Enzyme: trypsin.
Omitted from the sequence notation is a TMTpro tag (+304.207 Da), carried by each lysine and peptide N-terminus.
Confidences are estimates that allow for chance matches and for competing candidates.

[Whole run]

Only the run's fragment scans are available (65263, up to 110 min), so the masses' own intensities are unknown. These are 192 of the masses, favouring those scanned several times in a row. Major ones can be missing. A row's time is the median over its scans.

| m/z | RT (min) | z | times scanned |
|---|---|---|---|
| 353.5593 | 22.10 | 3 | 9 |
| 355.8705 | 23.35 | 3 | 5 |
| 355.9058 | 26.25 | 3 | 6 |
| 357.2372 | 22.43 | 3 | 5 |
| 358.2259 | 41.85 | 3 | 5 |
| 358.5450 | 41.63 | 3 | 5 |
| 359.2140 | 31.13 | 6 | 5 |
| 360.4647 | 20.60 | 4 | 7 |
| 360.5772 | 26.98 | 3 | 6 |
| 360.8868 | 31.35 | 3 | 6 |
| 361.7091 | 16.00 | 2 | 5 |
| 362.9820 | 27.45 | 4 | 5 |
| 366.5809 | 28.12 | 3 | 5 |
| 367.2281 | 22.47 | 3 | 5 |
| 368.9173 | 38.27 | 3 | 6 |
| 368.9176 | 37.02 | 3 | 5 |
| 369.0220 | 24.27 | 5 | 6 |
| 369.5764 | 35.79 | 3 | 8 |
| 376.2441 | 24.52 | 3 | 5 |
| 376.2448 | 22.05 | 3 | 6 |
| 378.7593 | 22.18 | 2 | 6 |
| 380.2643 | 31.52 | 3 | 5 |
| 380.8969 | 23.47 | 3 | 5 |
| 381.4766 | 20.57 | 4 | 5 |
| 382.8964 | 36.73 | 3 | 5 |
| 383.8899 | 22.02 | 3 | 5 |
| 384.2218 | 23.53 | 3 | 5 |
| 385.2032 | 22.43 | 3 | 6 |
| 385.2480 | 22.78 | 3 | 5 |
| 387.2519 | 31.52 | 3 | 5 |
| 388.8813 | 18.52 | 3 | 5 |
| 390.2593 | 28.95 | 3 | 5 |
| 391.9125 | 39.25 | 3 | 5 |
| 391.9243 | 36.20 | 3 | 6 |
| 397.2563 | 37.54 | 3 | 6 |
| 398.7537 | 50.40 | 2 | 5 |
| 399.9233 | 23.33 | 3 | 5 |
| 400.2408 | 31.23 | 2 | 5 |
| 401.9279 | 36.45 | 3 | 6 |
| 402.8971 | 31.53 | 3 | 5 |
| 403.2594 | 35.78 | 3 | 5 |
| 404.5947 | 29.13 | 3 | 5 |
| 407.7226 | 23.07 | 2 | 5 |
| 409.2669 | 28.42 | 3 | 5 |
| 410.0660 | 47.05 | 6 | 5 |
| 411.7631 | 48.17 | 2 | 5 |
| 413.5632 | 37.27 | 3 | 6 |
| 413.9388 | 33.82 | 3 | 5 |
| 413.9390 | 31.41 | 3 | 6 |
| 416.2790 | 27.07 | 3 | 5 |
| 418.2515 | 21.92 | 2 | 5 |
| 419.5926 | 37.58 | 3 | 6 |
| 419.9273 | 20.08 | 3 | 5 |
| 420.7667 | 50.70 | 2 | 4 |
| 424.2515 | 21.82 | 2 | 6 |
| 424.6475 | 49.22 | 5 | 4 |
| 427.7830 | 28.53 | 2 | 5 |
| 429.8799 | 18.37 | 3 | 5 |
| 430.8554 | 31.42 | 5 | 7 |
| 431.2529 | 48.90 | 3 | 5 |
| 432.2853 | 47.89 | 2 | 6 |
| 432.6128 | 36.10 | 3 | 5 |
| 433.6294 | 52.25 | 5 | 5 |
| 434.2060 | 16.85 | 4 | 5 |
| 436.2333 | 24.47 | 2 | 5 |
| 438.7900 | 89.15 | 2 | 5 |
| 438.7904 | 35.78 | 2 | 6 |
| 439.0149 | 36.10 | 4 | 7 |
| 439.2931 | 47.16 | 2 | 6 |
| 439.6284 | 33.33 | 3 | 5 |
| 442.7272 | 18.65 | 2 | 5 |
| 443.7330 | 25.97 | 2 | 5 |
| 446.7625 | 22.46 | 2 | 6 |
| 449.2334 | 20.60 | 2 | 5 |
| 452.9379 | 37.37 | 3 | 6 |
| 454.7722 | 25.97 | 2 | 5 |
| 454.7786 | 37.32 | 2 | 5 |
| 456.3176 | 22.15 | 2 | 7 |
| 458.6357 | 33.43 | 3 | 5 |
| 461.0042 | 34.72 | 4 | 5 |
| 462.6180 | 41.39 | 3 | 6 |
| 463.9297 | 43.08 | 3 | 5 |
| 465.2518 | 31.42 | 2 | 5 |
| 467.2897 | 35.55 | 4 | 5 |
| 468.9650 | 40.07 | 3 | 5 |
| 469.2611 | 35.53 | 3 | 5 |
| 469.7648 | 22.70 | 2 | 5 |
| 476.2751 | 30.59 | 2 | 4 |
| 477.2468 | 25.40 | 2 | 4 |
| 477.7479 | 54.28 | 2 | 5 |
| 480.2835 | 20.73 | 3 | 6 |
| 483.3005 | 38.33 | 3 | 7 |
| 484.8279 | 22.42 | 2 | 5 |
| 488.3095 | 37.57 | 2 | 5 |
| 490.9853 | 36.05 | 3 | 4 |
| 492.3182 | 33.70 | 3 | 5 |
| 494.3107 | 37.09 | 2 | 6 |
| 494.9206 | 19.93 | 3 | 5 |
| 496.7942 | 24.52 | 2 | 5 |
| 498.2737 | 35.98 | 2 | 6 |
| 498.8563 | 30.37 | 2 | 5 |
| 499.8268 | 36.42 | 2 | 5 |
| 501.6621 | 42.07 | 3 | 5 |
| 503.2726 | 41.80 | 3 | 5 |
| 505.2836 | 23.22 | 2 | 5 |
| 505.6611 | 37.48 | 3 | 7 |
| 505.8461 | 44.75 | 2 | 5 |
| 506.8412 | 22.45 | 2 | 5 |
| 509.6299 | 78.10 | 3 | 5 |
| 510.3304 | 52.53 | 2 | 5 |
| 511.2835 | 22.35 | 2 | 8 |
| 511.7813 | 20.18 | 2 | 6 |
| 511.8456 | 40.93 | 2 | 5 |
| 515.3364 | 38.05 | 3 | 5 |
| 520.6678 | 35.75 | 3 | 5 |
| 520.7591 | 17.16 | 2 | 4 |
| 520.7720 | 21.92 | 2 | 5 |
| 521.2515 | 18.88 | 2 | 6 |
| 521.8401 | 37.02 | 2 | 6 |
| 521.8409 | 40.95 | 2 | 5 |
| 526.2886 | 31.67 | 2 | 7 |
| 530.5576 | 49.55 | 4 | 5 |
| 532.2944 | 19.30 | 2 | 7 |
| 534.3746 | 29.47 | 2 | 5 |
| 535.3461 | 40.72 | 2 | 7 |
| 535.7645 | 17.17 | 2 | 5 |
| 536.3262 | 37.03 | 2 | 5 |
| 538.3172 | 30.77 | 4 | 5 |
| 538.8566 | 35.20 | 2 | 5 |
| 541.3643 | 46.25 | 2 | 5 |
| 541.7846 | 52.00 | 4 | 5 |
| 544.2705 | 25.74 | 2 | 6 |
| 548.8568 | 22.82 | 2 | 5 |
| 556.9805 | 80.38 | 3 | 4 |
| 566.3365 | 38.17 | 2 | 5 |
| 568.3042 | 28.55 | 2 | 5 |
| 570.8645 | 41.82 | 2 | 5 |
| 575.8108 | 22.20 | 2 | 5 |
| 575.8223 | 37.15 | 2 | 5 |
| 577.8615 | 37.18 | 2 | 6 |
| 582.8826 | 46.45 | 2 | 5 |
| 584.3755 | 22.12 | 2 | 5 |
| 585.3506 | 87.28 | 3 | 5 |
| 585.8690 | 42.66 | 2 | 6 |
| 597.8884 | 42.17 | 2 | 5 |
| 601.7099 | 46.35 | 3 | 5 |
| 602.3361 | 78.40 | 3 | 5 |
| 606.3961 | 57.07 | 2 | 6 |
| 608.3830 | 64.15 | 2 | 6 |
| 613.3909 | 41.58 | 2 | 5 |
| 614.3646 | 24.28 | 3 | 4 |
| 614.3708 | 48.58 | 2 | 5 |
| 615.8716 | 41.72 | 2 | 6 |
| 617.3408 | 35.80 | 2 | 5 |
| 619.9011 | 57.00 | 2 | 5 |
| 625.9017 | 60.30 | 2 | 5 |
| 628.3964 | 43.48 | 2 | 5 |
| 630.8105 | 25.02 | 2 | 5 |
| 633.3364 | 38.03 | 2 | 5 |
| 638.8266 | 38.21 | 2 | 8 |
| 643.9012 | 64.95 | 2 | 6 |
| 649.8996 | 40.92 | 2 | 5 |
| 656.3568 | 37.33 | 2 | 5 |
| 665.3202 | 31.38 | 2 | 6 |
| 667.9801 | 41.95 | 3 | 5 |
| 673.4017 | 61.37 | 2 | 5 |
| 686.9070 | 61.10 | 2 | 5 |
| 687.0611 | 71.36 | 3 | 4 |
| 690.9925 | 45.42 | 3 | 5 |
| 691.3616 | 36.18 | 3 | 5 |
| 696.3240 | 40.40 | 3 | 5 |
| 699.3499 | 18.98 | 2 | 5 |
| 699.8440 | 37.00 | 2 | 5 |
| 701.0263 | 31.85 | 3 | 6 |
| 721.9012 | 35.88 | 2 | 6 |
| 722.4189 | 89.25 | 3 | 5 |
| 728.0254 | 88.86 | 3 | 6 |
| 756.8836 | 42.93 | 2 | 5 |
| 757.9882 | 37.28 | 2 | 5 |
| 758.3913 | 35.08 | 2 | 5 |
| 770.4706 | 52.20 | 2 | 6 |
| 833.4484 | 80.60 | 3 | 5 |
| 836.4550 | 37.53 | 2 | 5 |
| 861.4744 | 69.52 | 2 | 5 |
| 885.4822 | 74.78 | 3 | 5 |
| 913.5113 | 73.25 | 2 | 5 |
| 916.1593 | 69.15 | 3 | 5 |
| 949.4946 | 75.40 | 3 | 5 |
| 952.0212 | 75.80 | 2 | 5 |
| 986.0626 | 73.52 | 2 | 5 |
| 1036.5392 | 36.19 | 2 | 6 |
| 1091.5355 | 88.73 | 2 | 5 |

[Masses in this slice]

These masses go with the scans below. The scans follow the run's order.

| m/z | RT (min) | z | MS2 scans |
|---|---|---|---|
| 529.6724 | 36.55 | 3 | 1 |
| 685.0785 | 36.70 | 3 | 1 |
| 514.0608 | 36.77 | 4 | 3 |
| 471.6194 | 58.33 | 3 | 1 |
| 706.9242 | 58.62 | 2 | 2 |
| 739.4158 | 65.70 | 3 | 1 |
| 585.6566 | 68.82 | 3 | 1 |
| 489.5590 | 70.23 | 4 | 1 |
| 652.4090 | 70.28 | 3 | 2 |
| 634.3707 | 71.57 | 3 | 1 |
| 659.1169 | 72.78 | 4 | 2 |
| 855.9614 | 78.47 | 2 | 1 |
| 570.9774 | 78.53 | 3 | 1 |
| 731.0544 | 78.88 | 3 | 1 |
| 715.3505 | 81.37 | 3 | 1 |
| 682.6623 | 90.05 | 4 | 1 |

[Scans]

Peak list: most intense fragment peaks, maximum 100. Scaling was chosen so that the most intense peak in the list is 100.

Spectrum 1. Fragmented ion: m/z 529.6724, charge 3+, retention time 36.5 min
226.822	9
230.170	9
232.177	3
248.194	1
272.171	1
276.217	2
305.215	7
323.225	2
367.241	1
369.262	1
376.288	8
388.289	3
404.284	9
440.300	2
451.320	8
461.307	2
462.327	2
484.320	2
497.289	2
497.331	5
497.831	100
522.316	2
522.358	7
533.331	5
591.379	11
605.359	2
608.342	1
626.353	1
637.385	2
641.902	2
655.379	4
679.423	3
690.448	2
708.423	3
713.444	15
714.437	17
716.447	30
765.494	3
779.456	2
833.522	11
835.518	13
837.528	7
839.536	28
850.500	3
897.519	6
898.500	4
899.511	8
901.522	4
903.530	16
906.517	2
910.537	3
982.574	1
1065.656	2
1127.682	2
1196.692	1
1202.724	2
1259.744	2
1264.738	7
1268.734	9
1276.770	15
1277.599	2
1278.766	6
Likeliest peptide: KAAADAK 90%
Ions assigned:
y_1 451.320
y_2 522.358
whole tag 305.215
b_5^2+ 533.331
y_6 850.500
y_4 708.423
y_3 637.385
y_5 779.456
b_5 1065.656
b_3^2+ 440.300
b_1^2+ 369.262

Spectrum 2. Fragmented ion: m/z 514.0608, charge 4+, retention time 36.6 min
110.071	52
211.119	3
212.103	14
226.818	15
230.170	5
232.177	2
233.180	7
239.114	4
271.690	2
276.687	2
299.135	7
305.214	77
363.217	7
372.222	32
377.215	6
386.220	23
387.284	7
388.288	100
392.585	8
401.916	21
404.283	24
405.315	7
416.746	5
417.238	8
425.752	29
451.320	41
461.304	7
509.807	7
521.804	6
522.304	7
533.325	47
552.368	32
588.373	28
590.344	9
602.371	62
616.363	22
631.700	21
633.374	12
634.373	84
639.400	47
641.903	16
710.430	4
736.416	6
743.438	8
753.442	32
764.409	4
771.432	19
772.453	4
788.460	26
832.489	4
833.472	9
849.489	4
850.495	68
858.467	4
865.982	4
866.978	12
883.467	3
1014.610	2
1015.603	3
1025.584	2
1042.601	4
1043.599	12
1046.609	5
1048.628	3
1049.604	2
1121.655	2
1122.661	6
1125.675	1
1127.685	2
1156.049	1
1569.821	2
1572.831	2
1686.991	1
Likeliest peptide: VETHKPNSTK 99%
Ions assigned:
b_3 634.373
whole tag 305.214
y_5 850.495
b_5^2+ 602.371
Imm-H 110.071
b_2 533.325
y_3 639.400
y_1 451.320
y_2 552.368
y_4 753.442
y_5^2+ 425.752
b_1 404.283
b_4^2+ 386.220
b_3-18 616.363
b_5^3+ 401.916
b_4 771.432
y_6^2+ 641.903
int PN 212.103
y_5-17 833.472
y_5-17^2+ 417.238
a_4 743.438
int PNS 299.135
precursor-17^4+ 509.807
b_4-18^2+ 377.215
y_4-17 736.416
y_5-18^2+ 416.746
y_5-18 832.489
y_7^2+ 710.430
int TH 239.114
int TH-28 211.119
y_2^2+ 276.687

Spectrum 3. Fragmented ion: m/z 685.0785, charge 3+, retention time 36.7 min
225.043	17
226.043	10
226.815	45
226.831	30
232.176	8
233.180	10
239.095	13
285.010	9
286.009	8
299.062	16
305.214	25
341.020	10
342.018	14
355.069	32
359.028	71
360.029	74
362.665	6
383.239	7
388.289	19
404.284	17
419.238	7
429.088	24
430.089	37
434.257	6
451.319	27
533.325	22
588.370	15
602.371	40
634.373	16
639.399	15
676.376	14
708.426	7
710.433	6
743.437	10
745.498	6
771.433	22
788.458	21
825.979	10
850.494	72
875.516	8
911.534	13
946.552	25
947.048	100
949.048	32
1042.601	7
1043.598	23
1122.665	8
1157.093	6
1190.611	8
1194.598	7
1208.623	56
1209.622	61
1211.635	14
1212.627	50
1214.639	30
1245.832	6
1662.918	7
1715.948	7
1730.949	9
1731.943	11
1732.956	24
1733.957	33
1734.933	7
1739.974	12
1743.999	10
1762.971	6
Same neutral mass as scan 2, at another charge and at about the same time. The peaks in common include that scan's b_2, b_3, b_4, b_5^2+, y_1, y_3, y_5 and y_7^2+.
Likeliest peptide: VETHKPNSTK 99%
Ions assigned:
y_5 850.494
b_5^2+ 602.371
y_1 451.319
whole tag 305.214
b_4 771.433
b_2 533.325
b_1 404.284
b_3 634.373
y_3 639.399
a_4 743.437
y_7^2+ 710.433

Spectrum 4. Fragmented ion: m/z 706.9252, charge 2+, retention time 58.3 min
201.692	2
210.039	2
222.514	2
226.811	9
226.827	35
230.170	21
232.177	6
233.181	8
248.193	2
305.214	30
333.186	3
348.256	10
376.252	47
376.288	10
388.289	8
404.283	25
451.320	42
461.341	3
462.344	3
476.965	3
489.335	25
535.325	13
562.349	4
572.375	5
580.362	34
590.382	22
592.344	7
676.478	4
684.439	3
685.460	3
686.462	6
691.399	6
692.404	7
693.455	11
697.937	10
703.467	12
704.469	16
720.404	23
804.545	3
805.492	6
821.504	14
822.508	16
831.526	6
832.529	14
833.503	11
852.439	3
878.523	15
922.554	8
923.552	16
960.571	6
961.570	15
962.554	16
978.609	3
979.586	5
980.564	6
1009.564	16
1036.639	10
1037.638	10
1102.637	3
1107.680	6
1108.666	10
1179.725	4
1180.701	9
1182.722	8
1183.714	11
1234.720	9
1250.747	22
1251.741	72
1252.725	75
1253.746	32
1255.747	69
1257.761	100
Likeliest peptide: VMGQIEK 99%
Ions assigned:
y_1 451.320
y_2 580.362
whole tag 305.214
b_1 404.283
b_4 720.404
y_6 1009.564
y_5 878.523
y_4 821.504
b_2 535.325
a_1 376.288
a_4 692.404
b_3 592.344
y_2-18 562.349
Probably mixed in: ALTLQEK/2 at m/z 705.94, with b_2 489.335, b_3 590.382, b_4 703.467, b_5 831.526, y_5 922.554, b_6 960.571

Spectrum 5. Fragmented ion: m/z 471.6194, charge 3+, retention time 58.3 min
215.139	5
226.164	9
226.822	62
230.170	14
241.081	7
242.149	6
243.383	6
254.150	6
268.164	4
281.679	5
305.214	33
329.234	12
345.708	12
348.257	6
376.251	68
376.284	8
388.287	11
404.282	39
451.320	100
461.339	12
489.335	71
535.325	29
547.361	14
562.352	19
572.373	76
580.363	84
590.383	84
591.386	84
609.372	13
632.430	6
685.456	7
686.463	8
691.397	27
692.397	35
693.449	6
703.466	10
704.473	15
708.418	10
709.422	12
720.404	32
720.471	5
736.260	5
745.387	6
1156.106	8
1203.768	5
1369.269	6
The same neutral mass as scan 4, at another charge and at about the same time. Shared peaks include that scan's b_1, b_2, b_4, y_1 and y_2.
Likeliest peptide: VMGQIEK 95%
Ions assigned:
y_1 451.320
y_2 580.363
b_1 404.282
whole tag 305.214
b_4 720.404
b_2 535.325
y_2-18 562.352
y_1^2+ 226.164
a_1 376.284
y_3 693.449
y_2-18^2+ 281.679

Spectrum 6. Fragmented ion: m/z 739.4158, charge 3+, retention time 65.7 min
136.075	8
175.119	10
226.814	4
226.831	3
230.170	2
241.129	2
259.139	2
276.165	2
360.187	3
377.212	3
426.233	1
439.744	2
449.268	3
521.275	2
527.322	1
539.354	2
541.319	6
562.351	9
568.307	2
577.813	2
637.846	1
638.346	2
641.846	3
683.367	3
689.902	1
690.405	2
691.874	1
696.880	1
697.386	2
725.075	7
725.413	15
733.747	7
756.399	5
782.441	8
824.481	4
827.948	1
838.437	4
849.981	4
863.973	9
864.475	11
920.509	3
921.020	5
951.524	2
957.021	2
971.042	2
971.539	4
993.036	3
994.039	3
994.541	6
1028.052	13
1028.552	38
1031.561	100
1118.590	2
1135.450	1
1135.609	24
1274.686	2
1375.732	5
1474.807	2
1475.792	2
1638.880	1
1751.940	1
Likeliest peptide: GSLYVTRPSLQGYITTR 99%
Ions assigned:
y_10 1135.609
b_4 725.413
b_13^2+ isotope 864.475
y_1 175.119
b_13^2+ 863.973
b_3 562.351
Imm-Y 136.075
b_12^2+ 782.441
b_7^2+ 541.319
y_12-17 1375.732
b_5 824.481
y_7 838.437
b_15^2+ isotope 971.539
y_3-17 360.187
b_14^2+ 920.509
b_2 449.268
y_3 377.212
y_13-17 1474.807
y_11-17 1274.686
y_2-17 259.139
b_15^2+ 971.042
y_2 276.165
y_8 951.524
y_10^2+ 568.307
y_11-17^2+ isotope 638.346
y_12^2+ isotope 697.386
y_10-17 1118.590
b_10^2+ isotope 690.405
b_10^2+ 689.902
y_14^2+ 827.948
y_11-17^2+ 637.846
int PSLQ 426.233
y_12^2+ 696.880

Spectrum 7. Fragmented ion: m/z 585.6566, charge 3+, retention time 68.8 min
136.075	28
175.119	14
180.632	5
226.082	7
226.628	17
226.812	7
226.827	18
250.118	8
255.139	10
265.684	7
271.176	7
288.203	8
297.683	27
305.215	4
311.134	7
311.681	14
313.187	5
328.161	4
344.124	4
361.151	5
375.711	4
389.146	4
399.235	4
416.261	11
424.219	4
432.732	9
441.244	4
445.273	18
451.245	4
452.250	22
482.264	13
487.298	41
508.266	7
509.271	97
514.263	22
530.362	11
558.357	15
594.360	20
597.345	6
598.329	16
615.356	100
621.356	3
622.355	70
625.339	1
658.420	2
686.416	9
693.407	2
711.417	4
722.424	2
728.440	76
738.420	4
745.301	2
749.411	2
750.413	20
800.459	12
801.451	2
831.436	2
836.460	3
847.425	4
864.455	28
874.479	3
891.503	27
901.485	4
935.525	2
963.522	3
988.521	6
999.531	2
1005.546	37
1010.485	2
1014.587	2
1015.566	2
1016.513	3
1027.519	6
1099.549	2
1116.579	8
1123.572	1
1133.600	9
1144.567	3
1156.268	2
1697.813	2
Likeliest peptide: M(ox)GLQNYLQAQIR 99%
Ions assigned:
y_5 615.356
b_2 509.271
y_6 728.440
b_3 622.355
y_4 487.298
y_8 1005.546
b_5 864.455
Imm-Y 136.075
y_7 891.503
b_1 452.250
b_4 750.413
a_3 594.360
b_2-64 445.273
y_5-17 598.329
b_3-64 558.357
y_1 175.119
b_5-64 800.459
y_3 416.261
b_4-64 686.416
y_9 1133.600
y_2 288.203
y_9-17 1116.579
y_2-17 271.176
b_6 1027.519
y_8-17 988.521
int LQA 313.187
int LQAQ 441.244
int QAQ 328.161
y_3-17 399.235
whole tag 305.215
y_6-17 711.417
b_5-17 847.425
a_5 836.460
b_6-64 963.522
y_7-17 874.479
b_6-17 1010.485
b_7-17 1123.572

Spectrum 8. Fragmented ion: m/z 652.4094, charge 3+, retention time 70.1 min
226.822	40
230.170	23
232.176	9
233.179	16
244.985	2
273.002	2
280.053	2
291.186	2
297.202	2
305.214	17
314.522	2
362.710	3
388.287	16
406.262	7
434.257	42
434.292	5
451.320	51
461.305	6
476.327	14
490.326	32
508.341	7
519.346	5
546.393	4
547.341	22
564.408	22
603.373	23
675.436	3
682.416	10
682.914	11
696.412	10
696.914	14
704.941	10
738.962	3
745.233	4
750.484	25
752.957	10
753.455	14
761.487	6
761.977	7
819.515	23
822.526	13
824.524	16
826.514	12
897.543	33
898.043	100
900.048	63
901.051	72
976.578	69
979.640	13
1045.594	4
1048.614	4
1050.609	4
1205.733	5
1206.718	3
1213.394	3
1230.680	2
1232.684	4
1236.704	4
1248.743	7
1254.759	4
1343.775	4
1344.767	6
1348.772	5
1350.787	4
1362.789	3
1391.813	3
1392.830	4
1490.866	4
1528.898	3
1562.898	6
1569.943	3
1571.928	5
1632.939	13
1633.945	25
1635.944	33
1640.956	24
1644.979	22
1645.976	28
Likeliest peptide: EIKPEWLK 99%
Ions assigned:
y_5 976.578
y_1 451.320
b_1 434.257
b_3^2+ 490.326
y_3 750.484
b_5^2+ 603.373
y_2 564.408
b_2 547.341
whole tag 305.214
b_7^2+ isotope 753.455
b_6^2+ isotope 696.914
b_3 979.640
y_6^2+ 704.941
b_7^2+ 752.957
b_6^2+ 696.412
a_1 406.262
y_7^2+ 761.487
a_2 519.346
y_1-17 434.292
b_5 1205.733
y_2-18 546.393
b_6 1391.813

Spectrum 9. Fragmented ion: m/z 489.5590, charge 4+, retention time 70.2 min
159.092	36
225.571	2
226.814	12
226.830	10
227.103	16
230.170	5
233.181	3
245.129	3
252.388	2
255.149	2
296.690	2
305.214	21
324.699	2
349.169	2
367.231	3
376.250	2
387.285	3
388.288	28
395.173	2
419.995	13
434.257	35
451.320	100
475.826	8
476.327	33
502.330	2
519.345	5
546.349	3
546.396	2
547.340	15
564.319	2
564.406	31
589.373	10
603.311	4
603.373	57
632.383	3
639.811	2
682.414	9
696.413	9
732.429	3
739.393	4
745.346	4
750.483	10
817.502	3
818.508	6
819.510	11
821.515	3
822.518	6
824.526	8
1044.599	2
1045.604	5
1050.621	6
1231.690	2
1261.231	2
The same neutral mass as scan 8, at another charge and at about the same time. Shared peaks include scan 8's b_1, b_2, b_5^2+, b_6^2+, y_1, y_2 and y_3.
Likeliest peptide: EIKPEWLK 98%
Ions assigned:
y_1 451.320
b_5^2+ 603.373
Imm-W 159.092
b_1 434.257
y_2 564.406
whole tag 305.214
int PE 227.103
b_2 547.340
y_3 750.483
b_6^2+ 696.413
a_2 519.345
y_3-17^2+ 367.231
y_2-18 546.396

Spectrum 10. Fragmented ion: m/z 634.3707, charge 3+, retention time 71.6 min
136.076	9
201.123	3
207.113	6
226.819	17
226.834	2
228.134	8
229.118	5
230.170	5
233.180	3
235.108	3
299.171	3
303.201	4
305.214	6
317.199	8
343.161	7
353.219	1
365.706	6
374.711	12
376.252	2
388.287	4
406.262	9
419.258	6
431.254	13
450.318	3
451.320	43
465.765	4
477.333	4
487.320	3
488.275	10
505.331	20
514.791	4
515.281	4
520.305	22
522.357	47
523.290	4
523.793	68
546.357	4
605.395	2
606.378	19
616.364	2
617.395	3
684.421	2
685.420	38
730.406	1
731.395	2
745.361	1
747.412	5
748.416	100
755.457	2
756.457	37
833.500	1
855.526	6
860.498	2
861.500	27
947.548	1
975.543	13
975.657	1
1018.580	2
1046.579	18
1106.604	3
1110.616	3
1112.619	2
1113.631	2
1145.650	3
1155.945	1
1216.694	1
Likeliest peptide: NTLDLNAVAYAK 99%
Ions assigned:
b_4 748.416
y_2 522.357
y_1 451.320
y_3 685.420
y_4 756.457
b_5 861.500
b_2 520.305
y_2-17 505.331
b_7 1046.579
b_6 975.543
Imm-Y 136.076
int LN 228.134
int DLN 343.161
int AY-28 207.113
y_5 855.526
b_1 419.258
whole tag 305.214
int LD 229.118
int LNA 299.171
int LD-28 201.123
int AY 235.108
b_8 1145.650
a_3 605.395
b_3-17 616.364
b_4-17 731.395
a_7 1018.580
a_6 947.548
b_9 1216.694
a_5 833.500
b_4-18 730.406

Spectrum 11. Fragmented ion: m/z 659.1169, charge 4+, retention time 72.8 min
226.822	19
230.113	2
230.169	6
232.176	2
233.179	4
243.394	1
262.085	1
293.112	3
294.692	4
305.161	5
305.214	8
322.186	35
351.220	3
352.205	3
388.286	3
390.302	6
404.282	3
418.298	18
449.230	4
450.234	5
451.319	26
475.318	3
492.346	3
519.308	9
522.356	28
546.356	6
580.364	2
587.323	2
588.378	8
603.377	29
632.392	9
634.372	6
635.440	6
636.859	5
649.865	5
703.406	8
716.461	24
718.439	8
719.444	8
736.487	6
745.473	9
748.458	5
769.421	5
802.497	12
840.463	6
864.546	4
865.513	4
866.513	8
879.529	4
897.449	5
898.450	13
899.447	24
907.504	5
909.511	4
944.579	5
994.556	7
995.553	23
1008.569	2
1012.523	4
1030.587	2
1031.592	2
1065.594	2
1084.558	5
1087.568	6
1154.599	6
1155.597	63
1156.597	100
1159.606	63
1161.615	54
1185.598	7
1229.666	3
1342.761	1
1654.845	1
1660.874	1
Likeliest peptide: IGQIYEGTTNM(ox)QLQTIAK 99%
Ions assigned:
b_3 603.377
y_2 522.356
y_1 451.319
b_4 716.461
b_1 418.298
whole tag 305.214
a_1 390.302
y_4 736.487
y_3 635.440
b_5 879.529
y_5 864.546
b_2 475.318
b_6 1008.569
b_7 1065.594

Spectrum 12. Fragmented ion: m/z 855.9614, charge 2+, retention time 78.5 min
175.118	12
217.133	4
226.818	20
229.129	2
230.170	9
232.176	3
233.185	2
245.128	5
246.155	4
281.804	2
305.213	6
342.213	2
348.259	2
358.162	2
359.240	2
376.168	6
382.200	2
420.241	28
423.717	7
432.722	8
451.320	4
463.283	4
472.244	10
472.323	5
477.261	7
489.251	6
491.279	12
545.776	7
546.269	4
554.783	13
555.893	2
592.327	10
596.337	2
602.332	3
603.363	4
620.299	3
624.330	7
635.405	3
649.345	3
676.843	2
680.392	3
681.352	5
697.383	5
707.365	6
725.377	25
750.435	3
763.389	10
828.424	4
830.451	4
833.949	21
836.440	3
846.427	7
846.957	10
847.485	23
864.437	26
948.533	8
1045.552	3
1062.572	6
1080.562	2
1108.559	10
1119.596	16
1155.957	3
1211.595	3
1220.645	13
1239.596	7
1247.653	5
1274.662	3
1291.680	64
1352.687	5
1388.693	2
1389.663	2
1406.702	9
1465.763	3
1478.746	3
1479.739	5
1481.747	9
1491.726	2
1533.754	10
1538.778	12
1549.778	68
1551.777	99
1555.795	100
Likeliest peptide: DATGNTPFMLIAR 99%
Ions assigned:
y_12 1291.680
b_1 420.241
b_6 864.437
y_7 847.485
y_10 1119.596
y_11 1220.645
y_1 175.118
b_2 491.279
precursor-18^2+ 846.957
b_5 763.389
b_8 1108.559
b_3 592.327
y_8 948.533
b_6-18 846.427
b_9 1239.596
whole tag 305.213
int PFML 489.251
y_9 1062.572
int PFM 376.168
b_10 1352.687
y_4 472.323
y_7-17 830.451
a_2 463.283
y_2 246.155
y_5 603.363
b_4 649.345
a_6 836.440
b_11 1465.763
y_9-17 1045.552
int PFMLI 602.332
y_6 750.435
y_12-17 1274.662
a_9 1211.595
y_3 359.240
y_3-17 342.213
y_2-17 229.129
a_8 1080.562

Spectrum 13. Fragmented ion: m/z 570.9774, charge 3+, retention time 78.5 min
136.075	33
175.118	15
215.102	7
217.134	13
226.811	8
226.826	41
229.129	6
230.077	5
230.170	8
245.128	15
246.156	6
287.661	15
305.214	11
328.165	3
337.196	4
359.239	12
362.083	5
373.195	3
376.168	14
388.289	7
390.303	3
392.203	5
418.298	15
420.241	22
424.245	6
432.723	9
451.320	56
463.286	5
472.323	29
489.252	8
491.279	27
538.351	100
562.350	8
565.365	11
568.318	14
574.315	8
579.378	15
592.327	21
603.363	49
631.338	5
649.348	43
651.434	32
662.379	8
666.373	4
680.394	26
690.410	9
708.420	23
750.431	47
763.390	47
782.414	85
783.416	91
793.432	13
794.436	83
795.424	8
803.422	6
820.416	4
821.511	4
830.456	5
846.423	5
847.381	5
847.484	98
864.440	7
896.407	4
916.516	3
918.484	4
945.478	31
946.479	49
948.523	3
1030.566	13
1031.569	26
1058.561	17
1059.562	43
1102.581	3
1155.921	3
The same neutral mass as scan 12, in a different charge state and at about the same time. Shared peaks include that scan's y_1, y_2, y_3, y_4, y_5, y_6, y_7 and y_8.
Likeliest peptide: DATGNTPFMLIAR 99%
Ions assigned:
y_7 847.484
y_5 603.363
b_5 763.390
y_6 750.431
b_4 649.348
y_4 472.323
b_2 491.279
b_1 420.241
b_3 592.327
y_1 175.118
int PFM 376.168
y_3 359.239
whole tag 305.214
int PFML 489.252
b_3-18 574.315
b_6 864.440
y_2-17 229.129
y_2 246.156
y_7^2+ 424.245
b_6-18 846.423
y_7-17 830.456
int FML 392.203
a_2 463.286
b_4-18 631.338
y_8 948.523

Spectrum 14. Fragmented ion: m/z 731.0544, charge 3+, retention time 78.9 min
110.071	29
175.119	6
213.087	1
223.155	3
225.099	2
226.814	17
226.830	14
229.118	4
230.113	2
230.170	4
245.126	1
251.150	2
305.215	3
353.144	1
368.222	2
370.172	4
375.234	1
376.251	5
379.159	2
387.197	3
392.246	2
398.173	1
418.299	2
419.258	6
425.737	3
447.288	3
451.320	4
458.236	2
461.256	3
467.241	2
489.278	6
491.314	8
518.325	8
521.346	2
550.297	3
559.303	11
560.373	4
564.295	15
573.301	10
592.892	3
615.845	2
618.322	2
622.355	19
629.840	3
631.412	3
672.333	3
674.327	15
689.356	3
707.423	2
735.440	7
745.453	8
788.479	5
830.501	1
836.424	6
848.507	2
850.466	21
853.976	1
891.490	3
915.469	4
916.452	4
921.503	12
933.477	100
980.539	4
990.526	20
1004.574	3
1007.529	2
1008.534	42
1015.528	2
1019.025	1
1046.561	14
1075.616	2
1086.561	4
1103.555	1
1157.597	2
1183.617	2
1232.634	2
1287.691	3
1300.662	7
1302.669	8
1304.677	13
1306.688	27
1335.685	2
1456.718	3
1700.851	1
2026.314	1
Likeliest peptide: SVMIDASHLPFAQ(deam)NISR 95%
Ions assigned:
y_8 933.477
b_7 1008.534
Imm-H 110.071
b_5 850.466
b_7-18 990.526
b_3 622.355
b_8-18^2+ 564.295
y_9 1046.561
b_6 921.503
b_8^2+ 573.301
b_2 491.314
b_4 735.440
y_1 175.119
y_7 836.424
y_4 489.278
y_8-17 916.452
int ID 229.118
y_8-18 915.469
a_7 980.539
b_9^2+ 629.840
y_6 689.356
y_13 1456.718
whole tag 305.215
y_6-17 672.333
int HL-28 223.155
int HL 251.150
y_5 618.322
y_10 1183.617
b_1 392.246
y_8^2+ 467.241
int SH 225.099
y_8-18^2+ 458.236
y_3 375.234
y_15 1700.851
y_2-17 245.126

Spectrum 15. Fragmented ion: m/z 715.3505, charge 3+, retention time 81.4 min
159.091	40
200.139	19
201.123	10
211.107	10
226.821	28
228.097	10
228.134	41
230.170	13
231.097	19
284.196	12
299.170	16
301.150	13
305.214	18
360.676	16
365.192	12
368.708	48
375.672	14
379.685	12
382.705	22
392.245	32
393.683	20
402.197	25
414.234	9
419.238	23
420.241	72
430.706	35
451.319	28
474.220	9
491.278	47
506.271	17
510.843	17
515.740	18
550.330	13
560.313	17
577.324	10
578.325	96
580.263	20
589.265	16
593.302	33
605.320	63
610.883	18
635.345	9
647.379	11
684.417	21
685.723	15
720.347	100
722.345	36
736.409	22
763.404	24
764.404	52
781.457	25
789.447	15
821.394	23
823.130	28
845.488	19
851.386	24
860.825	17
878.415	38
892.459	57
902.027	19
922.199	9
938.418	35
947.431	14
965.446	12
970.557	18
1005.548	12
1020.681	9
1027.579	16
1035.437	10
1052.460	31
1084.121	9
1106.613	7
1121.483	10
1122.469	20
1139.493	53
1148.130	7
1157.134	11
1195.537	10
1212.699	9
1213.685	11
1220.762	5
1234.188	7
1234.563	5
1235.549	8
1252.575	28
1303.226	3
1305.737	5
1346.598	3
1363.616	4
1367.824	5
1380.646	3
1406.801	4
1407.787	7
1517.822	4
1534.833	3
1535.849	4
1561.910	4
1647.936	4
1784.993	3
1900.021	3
Likeliest peptide: SWWQLSNSEESSPFR 99%
Ions assigned:
b_2 578.325
b_4 892.459
y_10 1139.493
b_3 764.404
Imm-W 159.091
y_6 722.345
y_8 938.418
y_5 593.302
b_1 392.245
y_9 1052.460
y_11 1252.575
int LSNS 402.197
y_7 851.386
y_3 419.238
a_3 736.409
y_10-17 1122.469
whole tag 305.214
b_2-18 560.313
y_4 506.271
a_2 550.330
b_5 1005.548
y_9-17 1035.437
y_10-18 1121.483
y_11-17 1235.549
y_11-18 1234.563
y_12-17 1363.616
y_12 1380.646
Probably mixed in: DANDTGSTEVQVALLTAQINHLQGHFAEHKK/6 at m/z 715.06, with y_1 451.319, b_2 491.278, b_3 605.320, b_4 720.347, b_5 821.394, b_6 878.415, b_7 965.446, y_3 1020.681, b_9 1195.537, y_5 1220.762, y_6 1367.824, y_8 1561.910

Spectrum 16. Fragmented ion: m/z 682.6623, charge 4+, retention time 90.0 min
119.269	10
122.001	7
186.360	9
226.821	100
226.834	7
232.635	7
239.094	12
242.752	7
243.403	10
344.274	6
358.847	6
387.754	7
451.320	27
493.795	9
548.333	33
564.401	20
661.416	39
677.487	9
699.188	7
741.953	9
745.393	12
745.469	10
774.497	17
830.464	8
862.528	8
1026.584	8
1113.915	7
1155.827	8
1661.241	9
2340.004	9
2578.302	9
Likeliest peptide: ATALIETLQKDEELLK 99%
Ions assigned:
b_4 661.416
b_3 548.333
y_1 451.320
y_2 564.401
b_5 774.497
y_7^2+ 741.953
y_3 677.487
y_9^2+ 862.528

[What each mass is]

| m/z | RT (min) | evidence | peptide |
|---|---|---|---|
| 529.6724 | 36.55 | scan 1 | KAAADAK |
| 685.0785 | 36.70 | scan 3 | VETHKPNSTK |
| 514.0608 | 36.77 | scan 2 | VETHKPNSTK |
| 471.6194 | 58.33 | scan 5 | VMGQIEK |
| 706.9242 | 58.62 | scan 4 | VMGQIEK |
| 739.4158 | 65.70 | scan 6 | GSLYVTRPSLQGYITTR |
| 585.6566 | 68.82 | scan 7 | M(ox)GLQNYLQAQIR |
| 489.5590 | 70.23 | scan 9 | EIKPEWLK |
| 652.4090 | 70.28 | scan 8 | EIKPEWLK |
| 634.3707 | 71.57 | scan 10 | NTLDLNAVAYAK |
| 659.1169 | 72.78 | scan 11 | IGQIYEGTTNM(ox)QLQTIAK |
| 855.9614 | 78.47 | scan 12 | DATGNTPFMLIAR |
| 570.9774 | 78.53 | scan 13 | DATGNTPFMLIAR |
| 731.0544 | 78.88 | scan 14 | SVMIDASHLPFAQ(deam)NISR |
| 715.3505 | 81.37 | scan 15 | SWWQLSNSEESSPFR |
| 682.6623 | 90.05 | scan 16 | ATALIETLQKDEELLK |